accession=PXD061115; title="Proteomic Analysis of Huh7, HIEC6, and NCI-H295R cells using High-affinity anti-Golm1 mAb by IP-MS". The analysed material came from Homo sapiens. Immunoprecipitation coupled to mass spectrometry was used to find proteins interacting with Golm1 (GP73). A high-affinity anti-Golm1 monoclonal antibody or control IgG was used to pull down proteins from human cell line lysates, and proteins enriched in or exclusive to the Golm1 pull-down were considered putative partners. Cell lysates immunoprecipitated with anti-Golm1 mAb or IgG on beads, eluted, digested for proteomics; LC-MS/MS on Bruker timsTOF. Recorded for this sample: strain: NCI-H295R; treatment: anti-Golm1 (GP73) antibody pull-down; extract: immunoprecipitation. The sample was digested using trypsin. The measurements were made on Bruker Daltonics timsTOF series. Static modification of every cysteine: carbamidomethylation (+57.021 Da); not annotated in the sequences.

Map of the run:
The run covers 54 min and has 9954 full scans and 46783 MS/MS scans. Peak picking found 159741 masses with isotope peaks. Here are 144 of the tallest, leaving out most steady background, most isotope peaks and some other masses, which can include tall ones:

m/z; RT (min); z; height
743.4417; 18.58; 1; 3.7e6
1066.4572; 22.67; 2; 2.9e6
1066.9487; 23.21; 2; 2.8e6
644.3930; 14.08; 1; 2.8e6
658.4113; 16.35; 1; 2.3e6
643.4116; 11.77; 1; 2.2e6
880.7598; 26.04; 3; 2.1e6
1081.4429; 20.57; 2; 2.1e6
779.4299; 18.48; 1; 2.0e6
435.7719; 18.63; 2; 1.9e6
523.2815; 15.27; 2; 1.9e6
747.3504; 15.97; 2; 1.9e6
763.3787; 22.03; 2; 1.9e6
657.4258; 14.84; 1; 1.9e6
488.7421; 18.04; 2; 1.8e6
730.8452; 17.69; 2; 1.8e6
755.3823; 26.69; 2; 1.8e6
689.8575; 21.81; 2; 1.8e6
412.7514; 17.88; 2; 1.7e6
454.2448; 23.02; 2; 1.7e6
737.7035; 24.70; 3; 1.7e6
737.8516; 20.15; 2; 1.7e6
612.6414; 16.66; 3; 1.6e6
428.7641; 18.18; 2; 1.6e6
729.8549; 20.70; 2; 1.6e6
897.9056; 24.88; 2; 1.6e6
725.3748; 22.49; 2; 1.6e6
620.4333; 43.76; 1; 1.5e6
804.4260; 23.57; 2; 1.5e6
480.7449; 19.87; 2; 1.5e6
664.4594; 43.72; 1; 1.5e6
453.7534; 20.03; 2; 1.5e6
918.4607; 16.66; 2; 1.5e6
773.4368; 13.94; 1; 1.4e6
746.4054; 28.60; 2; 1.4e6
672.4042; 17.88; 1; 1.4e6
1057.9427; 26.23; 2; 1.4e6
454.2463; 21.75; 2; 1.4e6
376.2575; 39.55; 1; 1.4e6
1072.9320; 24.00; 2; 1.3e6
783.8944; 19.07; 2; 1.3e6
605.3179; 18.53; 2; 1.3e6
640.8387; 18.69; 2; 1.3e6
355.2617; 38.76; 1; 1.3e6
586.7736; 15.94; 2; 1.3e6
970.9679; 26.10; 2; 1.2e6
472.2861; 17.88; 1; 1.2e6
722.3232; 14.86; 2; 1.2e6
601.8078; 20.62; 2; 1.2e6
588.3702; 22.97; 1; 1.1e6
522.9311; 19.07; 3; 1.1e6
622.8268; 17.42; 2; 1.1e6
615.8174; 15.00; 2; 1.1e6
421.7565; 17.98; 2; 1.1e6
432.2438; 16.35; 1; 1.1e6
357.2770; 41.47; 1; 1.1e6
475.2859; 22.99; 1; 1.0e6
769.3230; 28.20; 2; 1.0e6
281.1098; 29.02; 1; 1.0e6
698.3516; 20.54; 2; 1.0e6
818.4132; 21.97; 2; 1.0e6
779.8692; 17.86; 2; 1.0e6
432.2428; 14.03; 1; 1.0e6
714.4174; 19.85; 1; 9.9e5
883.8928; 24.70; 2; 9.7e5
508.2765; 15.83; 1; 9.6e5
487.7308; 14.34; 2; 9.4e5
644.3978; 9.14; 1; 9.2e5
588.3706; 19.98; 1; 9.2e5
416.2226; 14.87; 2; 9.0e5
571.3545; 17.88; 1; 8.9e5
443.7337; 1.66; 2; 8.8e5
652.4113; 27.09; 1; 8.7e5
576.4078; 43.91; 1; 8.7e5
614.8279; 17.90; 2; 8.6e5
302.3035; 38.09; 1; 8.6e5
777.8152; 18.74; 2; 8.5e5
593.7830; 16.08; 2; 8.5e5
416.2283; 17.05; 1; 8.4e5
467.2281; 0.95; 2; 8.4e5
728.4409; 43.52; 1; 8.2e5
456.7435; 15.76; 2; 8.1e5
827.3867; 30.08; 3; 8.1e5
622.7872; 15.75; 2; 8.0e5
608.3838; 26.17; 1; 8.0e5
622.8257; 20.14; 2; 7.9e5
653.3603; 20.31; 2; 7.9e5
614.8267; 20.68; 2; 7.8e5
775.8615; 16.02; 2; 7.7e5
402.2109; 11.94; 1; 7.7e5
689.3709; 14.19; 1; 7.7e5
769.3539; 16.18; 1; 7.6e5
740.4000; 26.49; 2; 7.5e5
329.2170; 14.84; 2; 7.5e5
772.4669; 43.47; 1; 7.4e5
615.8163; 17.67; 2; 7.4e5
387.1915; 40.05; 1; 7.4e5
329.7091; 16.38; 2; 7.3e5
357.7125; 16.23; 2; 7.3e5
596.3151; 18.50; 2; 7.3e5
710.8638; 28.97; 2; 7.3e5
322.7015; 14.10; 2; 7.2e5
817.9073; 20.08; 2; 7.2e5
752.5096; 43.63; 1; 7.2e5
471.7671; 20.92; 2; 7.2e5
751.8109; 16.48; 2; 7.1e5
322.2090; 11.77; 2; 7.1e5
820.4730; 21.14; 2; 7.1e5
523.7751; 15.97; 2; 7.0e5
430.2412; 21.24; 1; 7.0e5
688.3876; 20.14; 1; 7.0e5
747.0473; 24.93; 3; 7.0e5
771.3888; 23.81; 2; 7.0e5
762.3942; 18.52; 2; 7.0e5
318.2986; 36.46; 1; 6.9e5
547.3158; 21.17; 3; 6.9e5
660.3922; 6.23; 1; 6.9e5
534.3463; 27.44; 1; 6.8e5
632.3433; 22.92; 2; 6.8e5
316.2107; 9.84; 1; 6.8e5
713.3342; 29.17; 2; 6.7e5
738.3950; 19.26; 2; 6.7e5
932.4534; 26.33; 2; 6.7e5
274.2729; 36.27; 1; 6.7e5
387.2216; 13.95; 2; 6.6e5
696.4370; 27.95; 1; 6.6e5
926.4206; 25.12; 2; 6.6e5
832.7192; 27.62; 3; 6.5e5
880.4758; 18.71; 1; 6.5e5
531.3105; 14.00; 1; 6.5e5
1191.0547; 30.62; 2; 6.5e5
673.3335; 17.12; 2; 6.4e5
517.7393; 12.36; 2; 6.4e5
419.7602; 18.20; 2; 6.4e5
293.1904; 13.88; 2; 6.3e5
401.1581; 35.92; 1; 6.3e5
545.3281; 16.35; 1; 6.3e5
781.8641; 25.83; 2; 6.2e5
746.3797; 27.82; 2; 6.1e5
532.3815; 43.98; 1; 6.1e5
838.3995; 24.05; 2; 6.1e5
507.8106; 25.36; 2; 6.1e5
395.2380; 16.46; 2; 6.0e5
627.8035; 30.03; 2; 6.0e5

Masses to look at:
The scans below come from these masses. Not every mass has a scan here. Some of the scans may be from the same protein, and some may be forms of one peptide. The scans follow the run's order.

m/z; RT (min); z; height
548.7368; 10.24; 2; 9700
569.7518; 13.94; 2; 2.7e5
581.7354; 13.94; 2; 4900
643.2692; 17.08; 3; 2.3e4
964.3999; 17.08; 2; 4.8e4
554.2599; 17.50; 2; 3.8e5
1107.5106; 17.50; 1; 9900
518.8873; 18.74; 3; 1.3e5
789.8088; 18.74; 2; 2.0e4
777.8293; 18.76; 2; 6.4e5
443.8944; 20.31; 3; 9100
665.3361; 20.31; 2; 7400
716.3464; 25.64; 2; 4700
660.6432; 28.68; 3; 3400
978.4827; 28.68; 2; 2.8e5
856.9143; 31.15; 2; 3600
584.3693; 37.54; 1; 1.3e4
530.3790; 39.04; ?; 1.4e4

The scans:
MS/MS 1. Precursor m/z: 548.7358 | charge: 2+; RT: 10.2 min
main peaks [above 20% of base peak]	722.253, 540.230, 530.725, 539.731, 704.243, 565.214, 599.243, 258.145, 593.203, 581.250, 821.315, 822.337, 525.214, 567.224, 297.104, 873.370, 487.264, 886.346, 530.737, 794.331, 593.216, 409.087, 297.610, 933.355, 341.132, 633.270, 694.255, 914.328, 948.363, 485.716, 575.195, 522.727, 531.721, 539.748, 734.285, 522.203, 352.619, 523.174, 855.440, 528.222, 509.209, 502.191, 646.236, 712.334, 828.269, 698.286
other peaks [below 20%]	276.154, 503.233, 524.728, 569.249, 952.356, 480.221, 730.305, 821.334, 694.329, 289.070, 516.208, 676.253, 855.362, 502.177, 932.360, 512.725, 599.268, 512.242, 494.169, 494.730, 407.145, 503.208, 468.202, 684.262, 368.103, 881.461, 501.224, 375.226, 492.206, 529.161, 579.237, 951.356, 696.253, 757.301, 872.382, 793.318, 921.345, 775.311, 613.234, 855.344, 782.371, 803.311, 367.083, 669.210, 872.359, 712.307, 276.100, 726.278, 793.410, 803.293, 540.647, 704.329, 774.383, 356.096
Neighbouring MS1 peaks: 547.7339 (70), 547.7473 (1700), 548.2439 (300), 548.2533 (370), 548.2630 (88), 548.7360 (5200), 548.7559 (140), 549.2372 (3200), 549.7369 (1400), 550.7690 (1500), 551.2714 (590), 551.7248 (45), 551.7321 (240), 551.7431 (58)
Peptide matches: {"SHCIAEVEK with an aluminium ion in place of three protons (+23.958 Da); the site is not settled": "90%"}
Assigned peaks: y2 (276.154), y3 (375.226), y4 (528.222), y5 (599.268), y6 (712.334), y7 (872.382), b5 (569.249), b6 (722.253), b7 (821.315), y2-H2O (258.145), y5-H2O (581.250), y6-H2O (694.329), y7-NH3 (855.344), b6-H2O (704.243), b6-H2O 2+ (352.619), b7-H2O (803.311), b8-H2O (932.360), a6 (694.255), a7 (793.318), precursor-H2O 2+ (539.731), precursor-NH3 2+ (540.230)

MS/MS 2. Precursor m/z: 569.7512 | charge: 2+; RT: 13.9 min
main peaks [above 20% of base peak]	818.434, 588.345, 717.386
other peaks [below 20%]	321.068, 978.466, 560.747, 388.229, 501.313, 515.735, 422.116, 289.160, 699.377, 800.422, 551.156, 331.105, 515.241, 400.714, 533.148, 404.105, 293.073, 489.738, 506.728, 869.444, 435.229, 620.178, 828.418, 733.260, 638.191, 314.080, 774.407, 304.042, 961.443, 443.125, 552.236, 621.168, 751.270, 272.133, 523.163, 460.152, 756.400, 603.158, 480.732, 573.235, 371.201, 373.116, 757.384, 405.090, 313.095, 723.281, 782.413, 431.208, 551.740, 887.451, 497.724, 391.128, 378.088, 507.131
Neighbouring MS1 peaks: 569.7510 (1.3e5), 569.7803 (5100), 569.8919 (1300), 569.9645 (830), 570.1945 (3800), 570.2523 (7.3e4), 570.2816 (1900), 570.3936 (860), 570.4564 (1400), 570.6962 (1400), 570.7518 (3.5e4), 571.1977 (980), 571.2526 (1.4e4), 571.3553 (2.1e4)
Peptide matches: {"CCTESLVNR": "99%"}
Assigned peaks: y2 (289.160), y3 (388.229), y4 (501.313), y5 (588.345), y6 (717.386), y7 (818.434), y8 (978.466), y8 2+ (489.738), b2 (321.068), b3 (422.116), b4 (551.156), b5 (638.191), b6 (751.270), y2-NH3 (272.133), y3-NH3 (371.201), y6-H2O (699.377), y7-H2O (800.422), y7-H2O 2+ (400.714), y8-NH3 (961.443), y8-H2O 2+ (480.732), b3-H2O (404.105), b4-H2O (533.148), b5-H2O (620.178), b6-H2O (733.260), a2 (293.073), a4 (523.163), a6 (723.281), precursor-H2O 2+ (560.747), internal CTE-H2O (373.116), internal CTE (391.128)

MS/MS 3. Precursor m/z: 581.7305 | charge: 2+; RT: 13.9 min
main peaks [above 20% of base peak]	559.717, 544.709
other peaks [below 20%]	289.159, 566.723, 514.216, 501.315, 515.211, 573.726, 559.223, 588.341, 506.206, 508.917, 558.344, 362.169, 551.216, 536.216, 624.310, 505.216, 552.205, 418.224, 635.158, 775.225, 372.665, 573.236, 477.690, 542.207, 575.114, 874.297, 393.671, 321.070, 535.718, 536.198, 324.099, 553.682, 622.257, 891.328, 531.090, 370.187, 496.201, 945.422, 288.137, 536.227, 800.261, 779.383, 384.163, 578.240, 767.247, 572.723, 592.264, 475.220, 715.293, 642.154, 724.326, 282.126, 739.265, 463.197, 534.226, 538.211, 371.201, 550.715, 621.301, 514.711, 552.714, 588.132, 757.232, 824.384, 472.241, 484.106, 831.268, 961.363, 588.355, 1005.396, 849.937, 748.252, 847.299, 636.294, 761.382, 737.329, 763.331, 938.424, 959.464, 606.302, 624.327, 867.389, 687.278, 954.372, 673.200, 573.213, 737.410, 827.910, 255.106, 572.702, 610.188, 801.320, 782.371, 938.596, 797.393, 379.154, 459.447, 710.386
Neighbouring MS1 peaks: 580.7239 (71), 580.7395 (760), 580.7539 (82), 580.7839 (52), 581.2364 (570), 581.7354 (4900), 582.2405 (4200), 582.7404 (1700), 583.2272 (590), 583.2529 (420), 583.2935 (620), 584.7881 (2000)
Compared with scan 2, the neutral mass is about 23.96 Da heavier. The peaks in common include scan 2's b2, y2, y4 and y5. Shifted by that mass: that scan's b4 to 575.114, b6 to 775.225.
Peptide matches: {"CCTESLVNR plus an aluminium ion in place of three protons (+23.958 Da), site not determined": "90%"}
Assigned peaks: y2 (289.159), y4 (501.315), y5 (588.341), b2 (321.070), b4 (575.114), b6 (775.225), b7 (874.297), y3-NH3 (371.201), y6-NH3 (724.326), y6-H2O 2+ (362.169), y7-H2O (824.384), b6-H2O (757.232), precursor-H2O 2+ (572.723), precursor-NH3 2+ (573.213)

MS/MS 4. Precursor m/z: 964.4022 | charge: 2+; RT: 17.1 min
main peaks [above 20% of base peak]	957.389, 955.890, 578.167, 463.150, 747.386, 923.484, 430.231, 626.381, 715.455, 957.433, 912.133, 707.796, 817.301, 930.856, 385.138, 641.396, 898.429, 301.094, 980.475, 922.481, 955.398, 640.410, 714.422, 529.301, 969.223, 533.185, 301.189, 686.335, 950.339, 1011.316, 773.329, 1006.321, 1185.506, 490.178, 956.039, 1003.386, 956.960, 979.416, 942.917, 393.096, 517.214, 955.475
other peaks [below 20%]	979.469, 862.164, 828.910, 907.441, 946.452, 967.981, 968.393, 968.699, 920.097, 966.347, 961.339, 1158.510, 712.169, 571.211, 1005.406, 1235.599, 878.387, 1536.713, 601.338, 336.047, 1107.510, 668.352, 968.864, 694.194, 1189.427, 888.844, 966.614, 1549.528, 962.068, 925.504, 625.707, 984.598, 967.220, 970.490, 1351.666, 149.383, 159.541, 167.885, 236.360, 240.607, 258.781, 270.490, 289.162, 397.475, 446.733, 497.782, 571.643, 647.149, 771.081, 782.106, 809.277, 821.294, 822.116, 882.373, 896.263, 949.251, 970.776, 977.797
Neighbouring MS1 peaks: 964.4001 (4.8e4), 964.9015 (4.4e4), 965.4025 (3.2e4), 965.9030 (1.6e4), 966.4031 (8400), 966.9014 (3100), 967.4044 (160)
Peptide matches: {"CCAADDKEACFAVEGPK": "99%"}
Assigned peaks: y3 (301.189), y4 (430.231), y5 (529.301), y8 (907.441), y10 (1107.510), y11 (1235.599), y14 (1536.713), b4 (463.150), b5 (578.167), b7 (821.294), b8 (950.339), precursor-H2O 2+ (955.398), precursor-NH3 2+ (955.890)

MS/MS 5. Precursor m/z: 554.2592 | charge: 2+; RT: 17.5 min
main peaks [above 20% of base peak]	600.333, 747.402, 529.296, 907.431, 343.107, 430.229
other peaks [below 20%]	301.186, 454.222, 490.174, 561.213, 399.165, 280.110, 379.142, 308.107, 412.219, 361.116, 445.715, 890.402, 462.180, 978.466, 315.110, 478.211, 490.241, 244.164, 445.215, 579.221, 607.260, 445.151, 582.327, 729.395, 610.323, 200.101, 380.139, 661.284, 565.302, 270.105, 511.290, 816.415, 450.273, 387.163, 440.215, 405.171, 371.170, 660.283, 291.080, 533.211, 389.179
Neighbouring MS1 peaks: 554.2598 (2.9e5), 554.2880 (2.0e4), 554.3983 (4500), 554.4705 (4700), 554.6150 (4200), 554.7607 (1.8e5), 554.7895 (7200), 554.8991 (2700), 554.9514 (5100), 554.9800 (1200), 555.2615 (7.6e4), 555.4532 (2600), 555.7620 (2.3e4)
Compared with scan 4, the neutral mass is about 820.29 Da lighter. The peaks in common include scan 4's y3, y4, y5 and y8.
Peptide matches: {"EACFAVEGPK": "99%"}
Assigned peaks: y2 (244.164), y3 (301.186), y4 (430.229), y5 (529.296), y6 (600.333), y7 (747.402), y8 (907.431), y8 2+ (454.222), y9 (978.466), b3 (361.116), b5 (579.221), y4-H2O (412.219), y5-H2O (511.290), y6-H2O (582.327), y7-H2O (729.395), y8-NH3 (890.402), y8-H2O 2+ (445.215), b3-H2O (343.107), b4-H2O (490.174), b5-H2O (561.213), b6-H2O (660.283), internal CF-CO (280.110), internal CF (308.107), internal ACF (379.142), internal CFAV (478.211)

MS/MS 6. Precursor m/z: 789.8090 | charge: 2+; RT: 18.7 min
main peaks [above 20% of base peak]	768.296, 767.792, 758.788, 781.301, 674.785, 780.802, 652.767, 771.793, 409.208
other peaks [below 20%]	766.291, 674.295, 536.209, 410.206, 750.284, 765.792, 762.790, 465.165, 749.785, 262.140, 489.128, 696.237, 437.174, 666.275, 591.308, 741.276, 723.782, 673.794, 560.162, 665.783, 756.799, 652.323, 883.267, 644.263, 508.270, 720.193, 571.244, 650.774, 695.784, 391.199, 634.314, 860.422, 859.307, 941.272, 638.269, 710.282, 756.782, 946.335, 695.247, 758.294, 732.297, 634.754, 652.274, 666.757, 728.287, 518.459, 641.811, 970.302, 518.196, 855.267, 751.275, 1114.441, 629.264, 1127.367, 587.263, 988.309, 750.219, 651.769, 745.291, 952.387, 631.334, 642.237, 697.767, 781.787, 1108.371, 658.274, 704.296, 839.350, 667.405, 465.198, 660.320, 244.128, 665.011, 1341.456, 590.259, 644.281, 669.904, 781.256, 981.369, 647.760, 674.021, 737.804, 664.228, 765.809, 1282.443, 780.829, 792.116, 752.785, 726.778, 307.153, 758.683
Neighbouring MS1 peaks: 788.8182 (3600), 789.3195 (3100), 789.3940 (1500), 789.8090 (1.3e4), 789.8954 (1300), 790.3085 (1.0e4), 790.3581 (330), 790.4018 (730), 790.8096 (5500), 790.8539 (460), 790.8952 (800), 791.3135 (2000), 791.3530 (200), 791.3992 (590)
Peptide matches: unassigned

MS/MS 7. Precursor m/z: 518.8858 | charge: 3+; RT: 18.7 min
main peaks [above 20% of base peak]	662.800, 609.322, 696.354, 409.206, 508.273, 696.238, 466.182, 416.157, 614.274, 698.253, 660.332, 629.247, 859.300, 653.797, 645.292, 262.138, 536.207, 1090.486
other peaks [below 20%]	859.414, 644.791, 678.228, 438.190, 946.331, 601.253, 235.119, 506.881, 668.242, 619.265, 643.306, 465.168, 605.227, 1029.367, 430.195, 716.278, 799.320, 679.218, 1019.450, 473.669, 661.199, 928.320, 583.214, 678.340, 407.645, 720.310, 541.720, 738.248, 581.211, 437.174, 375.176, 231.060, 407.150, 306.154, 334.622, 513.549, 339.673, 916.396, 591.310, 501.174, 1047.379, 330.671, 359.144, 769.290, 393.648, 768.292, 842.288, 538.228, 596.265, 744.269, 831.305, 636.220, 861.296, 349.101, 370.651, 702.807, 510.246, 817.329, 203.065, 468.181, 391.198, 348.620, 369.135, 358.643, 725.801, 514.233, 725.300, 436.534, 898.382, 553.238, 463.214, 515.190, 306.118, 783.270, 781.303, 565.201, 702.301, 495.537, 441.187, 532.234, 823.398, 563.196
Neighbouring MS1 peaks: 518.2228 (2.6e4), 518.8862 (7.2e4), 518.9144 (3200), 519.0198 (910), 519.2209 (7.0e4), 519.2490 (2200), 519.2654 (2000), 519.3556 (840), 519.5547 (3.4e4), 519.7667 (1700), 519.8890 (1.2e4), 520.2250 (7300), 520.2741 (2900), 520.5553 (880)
Peptide matches: {"DDPHACYSTVFDK": "99%"}
Assigned peaks: y2 (262.138), y3 (409.206), y4 (508.273), y5 (609.322), y6 (696.354), y7 (859.414), y8 (1019.450), y9 (1090.486), y10 2+ (614.274), y11 2+ (662.800), y12 2+ (720.310), b2 (231.060), b4 (465.168), b5 (536.207), b6 (696.238), b6 2+ (348.620), b7 (859.300), b8 (946.331), b8 2+ (473.669), b9 (1047.379), y3-H2O (391.198), y5-H2O (591.310), y6-H2O (678.340), y6-H2O 2+ (339.673), y11-H2O 2+ (653.797), b6-H2O (678.228), b8-H2O (928.320), b9-H2O (1029.367), b9-H2O 2+ (515.190), a2 (203.065), a4 (437.174), a6 (668.242), a7 (831.305), internal PH (235.119), internal PHA (306.154), internal HAC (369.135), internal TVFD (463.214), internal PHAC (466.182), internal PHACY (629.247), internal PHACYS (716.278)

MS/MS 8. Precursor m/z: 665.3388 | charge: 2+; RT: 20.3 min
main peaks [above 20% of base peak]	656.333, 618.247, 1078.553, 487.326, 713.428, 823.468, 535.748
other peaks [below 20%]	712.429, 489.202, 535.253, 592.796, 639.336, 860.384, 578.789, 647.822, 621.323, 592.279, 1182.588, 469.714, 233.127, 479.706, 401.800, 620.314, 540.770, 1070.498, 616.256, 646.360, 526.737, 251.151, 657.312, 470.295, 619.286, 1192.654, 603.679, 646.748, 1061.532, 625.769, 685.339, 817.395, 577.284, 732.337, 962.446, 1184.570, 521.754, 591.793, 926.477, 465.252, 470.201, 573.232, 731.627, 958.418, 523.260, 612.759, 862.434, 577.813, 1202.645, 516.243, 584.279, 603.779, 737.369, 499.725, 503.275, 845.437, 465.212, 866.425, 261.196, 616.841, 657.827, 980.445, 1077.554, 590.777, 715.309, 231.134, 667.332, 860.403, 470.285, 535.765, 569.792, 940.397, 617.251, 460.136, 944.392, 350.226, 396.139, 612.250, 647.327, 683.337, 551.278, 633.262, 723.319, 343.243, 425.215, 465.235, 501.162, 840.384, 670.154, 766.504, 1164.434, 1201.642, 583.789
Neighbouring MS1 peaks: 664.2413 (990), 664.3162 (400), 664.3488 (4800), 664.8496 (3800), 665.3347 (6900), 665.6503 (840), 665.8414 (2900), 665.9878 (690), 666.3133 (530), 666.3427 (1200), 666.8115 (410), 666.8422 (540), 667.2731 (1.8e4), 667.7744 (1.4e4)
Peptide matches: {"HLVDEPQNLIK and an aluminium ion in place of three protons (+23.958 Da), position not fixed by the fragments": "90%"}
Assigned peaks: y4 (487.326), y6 (712.429), y8 (980.445), b2 (251.151), b4 (489.202), b5 (618.247), b6 (715.309), b9 (1070.498), b9 2+ (535.748), b10 2+ (592.279), y4-NH3 (470.295), y7-H2O (823.468), y8-H2O (962.446), y9-H2O (1061.532), b8-H2O 2+ (470.201), b9-H2O 2+ (526.737), precursor-H2O 2+ (656.333)

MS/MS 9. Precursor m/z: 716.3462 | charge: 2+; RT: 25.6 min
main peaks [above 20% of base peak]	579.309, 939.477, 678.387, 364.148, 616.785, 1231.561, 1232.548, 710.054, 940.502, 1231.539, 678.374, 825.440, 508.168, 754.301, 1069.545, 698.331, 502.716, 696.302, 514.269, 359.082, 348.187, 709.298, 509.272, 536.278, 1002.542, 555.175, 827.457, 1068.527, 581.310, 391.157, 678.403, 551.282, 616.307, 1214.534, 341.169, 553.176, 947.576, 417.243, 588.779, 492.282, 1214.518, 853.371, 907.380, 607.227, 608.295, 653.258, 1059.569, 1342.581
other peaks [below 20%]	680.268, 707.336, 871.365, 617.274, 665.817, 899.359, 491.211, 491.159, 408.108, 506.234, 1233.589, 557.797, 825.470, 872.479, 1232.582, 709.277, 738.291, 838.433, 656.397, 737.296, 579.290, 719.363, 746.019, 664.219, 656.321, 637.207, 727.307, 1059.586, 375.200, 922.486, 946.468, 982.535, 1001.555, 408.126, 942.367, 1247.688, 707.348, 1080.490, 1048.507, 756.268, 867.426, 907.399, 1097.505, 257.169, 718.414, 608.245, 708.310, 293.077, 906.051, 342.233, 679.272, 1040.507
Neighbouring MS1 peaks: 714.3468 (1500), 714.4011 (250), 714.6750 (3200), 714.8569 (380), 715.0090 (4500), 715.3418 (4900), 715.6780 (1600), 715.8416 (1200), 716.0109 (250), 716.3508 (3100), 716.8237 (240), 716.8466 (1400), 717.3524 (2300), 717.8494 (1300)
Peptide matches: {"TVM[Dioxidation]ENFVAFVDK": "90%"}
Assigned peaks: y5 (579.309), y6 (678.387), y7 (825.440), y8 (939.477), y9 (1068.527), y10 (1231.561), y11 2+ (665.817), b3 (364.148), b5 (607.227), b6 (754.301), b7 (853.371), y10-NH3 (1214.534), b8-NH3 (907.380), precursor-H2O 2+ (707.336), internal ENF (391.157), internal VAFV (417.243)

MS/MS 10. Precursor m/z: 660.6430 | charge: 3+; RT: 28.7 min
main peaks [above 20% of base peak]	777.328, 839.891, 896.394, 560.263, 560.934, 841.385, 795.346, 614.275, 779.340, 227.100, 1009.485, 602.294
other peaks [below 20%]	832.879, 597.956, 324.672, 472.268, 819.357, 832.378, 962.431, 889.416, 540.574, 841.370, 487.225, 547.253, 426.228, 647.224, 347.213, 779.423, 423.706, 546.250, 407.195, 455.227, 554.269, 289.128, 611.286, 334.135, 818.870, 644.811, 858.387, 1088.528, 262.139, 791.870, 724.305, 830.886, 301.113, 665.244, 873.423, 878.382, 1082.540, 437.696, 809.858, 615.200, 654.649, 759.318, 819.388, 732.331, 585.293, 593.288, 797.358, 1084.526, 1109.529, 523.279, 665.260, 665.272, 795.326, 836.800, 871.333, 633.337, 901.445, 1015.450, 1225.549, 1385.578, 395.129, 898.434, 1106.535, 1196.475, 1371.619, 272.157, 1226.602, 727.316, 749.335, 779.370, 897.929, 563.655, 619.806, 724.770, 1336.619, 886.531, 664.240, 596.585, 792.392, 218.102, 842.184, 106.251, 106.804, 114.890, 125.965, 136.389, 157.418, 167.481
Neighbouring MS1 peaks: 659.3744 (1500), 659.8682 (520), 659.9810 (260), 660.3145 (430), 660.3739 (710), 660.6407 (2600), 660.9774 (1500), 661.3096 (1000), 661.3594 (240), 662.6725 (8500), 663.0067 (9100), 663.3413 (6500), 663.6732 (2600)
Peptide matches: {"DAIPENLPPLTADFAEDK + an aluminium ion in place of three protons (+23.958 Da) (site open)": "90%"}
Assigned peaks: y2 (262.139), y6 (724.305), y7 (795.346), y8 (896.394), y9 (1009.485), y10 (1106.535), y11 2+ (602.294), b6 (664.240), b7 (777.328), b10 (1084.526), b13 (1371.619), y8-H2O (878.382), y10-H2O (1088.528), y11-H2O 2+ (593.288), b6-NH3 (647.224), b7-H2O (759.318), a7 (749.335), precursor-H2O 3+ (654.649), internal ADF (334.135)

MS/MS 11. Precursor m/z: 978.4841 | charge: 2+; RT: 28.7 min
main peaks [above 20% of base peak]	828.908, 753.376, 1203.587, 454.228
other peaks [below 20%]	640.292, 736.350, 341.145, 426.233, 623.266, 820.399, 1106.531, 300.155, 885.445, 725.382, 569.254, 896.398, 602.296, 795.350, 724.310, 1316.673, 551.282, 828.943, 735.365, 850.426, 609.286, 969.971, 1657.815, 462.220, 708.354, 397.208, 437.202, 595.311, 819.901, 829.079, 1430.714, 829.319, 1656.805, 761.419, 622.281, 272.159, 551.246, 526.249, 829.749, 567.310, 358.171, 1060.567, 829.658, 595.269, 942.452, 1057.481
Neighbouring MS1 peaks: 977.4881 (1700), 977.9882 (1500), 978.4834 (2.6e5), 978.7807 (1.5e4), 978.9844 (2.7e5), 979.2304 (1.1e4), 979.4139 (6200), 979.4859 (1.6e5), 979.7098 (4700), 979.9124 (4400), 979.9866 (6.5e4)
Relative to scan 10, this peptide measures about 23.95 Da lighter. Shared peaks include scan 10's y6, y7, y8, y10 and y11 2+. Shifted by that mass: scan 10's b6 to 640.292, b7 to 753.376, b10 to 1060.567.
Peptide matches: {"DAIPENLPPLTADFAEDK": "99%"}
Assigned peaks: y4 (462.220), y5 (609.286), y6 (724.310), y7 (795.350), y8 (896.398), y10 (1106.531), y11 (1203.587), y11 2+ (602.296), y12 (1316.673), y13 (1430.714), y15 (1656.805), y15 2+ (828.908), y16 2+ (885.445), b3 (300.155), b4 (397.208), b5 (526.249), b6 (640.292), b7 (753.376), b8 (850.426), b10 (1060.567), y15-H2O 2+ (819.901), y15-NH3 2+ (820.399), b6-H2O (622.281), b6-NH3 (623.266), b7-H2O (735.365), b7-NH3 (736.350), a3 (272.159), a7 (725.382), precursor-NH3 2+ (969.971), internal PEN (341.145), internal IPEN (454.228), internal PENLP (551.282), internal PPLTAD (595.311), y15 M+1 (1657.815)

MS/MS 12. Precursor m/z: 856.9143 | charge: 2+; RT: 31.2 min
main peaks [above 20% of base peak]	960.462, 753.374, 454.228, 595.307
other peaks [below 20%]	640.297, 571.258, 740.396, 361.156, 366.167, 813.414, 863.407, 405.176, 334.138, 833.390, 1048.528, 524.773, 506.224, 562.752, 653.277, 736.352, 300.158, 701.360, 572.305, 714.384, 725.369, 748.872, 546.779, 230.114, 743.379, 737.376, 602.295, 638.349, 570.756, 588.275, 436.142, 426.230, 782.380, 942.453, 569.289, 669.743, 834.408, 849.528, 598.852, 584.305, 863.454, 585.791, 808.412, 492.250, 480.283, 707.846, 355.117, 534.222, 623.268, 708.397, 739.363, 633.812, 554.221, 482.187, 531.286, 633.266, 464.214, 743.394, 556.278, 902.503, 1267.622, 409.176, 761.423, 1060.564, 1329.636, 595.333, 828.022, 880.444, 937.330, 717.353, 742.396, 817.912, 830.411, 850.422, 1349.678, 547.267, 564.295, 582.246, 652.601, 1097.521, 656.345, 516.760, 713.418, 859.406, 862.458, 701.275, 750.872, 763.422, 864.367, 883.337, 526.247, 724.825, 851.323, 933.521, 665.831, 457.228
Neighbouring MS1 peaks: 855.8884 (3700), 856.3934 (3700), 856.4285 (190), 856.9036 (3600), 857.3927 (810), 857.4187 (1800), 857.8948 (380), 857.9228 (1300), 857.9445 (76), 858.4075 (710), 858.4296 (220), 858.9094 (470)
Relative to scan 11, the neutral mass is about 243.14 Da lighter. The peaks in common include scan 11's b3, b5, b6, b7, b8 and b10. Shifted by that mass: that scan's y10 to 863.407 (y8 here), y11 to 960.462 (y9 here).
Peptide matches: {"DAIPENLPPLTADFAE": "80%"}
Assigned peaks: y3 (366.167), y6 (653.277), y8 (863.407), y9 (960.462), b3 (300.158), b5 (526.247), b6 (640.297), b7 (753.374), b8 (850.422), b10 (1060.564), y5-H2O (534.222), y9-H2O (942.453), b6-NH3 (623.268), b7-NH3 (736.352), b8-NH3 (833.390), internal ADF (334.138), internal ADFA (405.176), internal IPEN (454.228), internal PPLTA (480.283), internal PPLTAD (595.307)

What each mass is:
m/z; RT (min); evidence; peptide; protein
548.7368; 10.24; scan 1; SHCIAEVEK, carrying an aluminium ion in place of three protons (+23.958 Da) at an undetermined site; ALB of Bos taurus, a contaminant
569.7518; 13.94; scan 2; CCTESLVNR; ALB of Bos taurus, a contaminant
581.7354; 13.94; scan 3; CCTESLVNR with an aluminium ion in place of three protons (+23.958 Da) (unlocalised); ALB of Bos taurus, a contaminant
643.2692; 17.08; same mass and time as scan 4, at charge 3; CCAADDKEACFAVEGPK; ALB of Bos taurus, a contaminant
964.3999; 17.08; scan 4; CCAADDKEACFAVEGPK; ALB of Bos taurus, a contaminant
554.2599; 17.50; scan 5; EACFAVEGPK; ALB of Bos taurus, a contaminant
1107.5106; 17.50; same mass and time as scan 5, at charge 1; EACFAVEGPK; ALB of Bos taurus, a contaminant
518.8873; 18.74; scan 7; DDPHACYSTVFDK; ALB of Bos taurus, a contaminant
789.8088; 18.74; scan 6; unknown; -
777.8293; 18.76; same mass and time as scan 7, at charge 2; DDPHACYSTVFDK; ALB of Bos taurus, a contaminant
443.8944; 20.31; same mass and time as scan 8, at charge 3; HLVDEPQNLIK, carrying an aluminium ion in place of three protons (+23.958 Da) at an undetermined site; ALB of Bos taurus, a contaminant
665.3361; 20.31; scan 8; HLVDEPQNLIK with an aluminium ion in place of three protons (+23.958 Da) (unlocalised); ALB of Bos taurus, a contaminant
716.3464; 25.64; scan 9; TVM[Dioxidation]ENFVAFVDK; ALB of Bos taurus, a contaminant
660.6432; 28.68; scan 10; DAIPENLPPLTADFAEDK + an aluminium ion in place of three protons (+23.958 Da) (site open); ALB of Bos taurus, a contaminant
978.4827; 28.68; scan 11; DAIPENLPPLTADFAEDK; ALB of Bos taurus, a contaminant
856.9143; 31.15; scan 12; DAIPENLPPLTADFAE (uncertain); ALB of Bos taurus, a contaminant, if the peptide is right
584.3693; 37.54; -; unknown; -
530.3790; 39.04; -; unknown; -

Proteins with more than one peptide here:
- Scans 1, 2, 3, 4, 5, 7, 8, 9, 10 and 11: 8 peptides of Albumin (ALB, P02769, Bos taurus), a common contaminant. These scans cover residues 310-336, 387-399, 402-412, 499-507 and 569-597 of its 607 residues. Scan 12 may belong here too.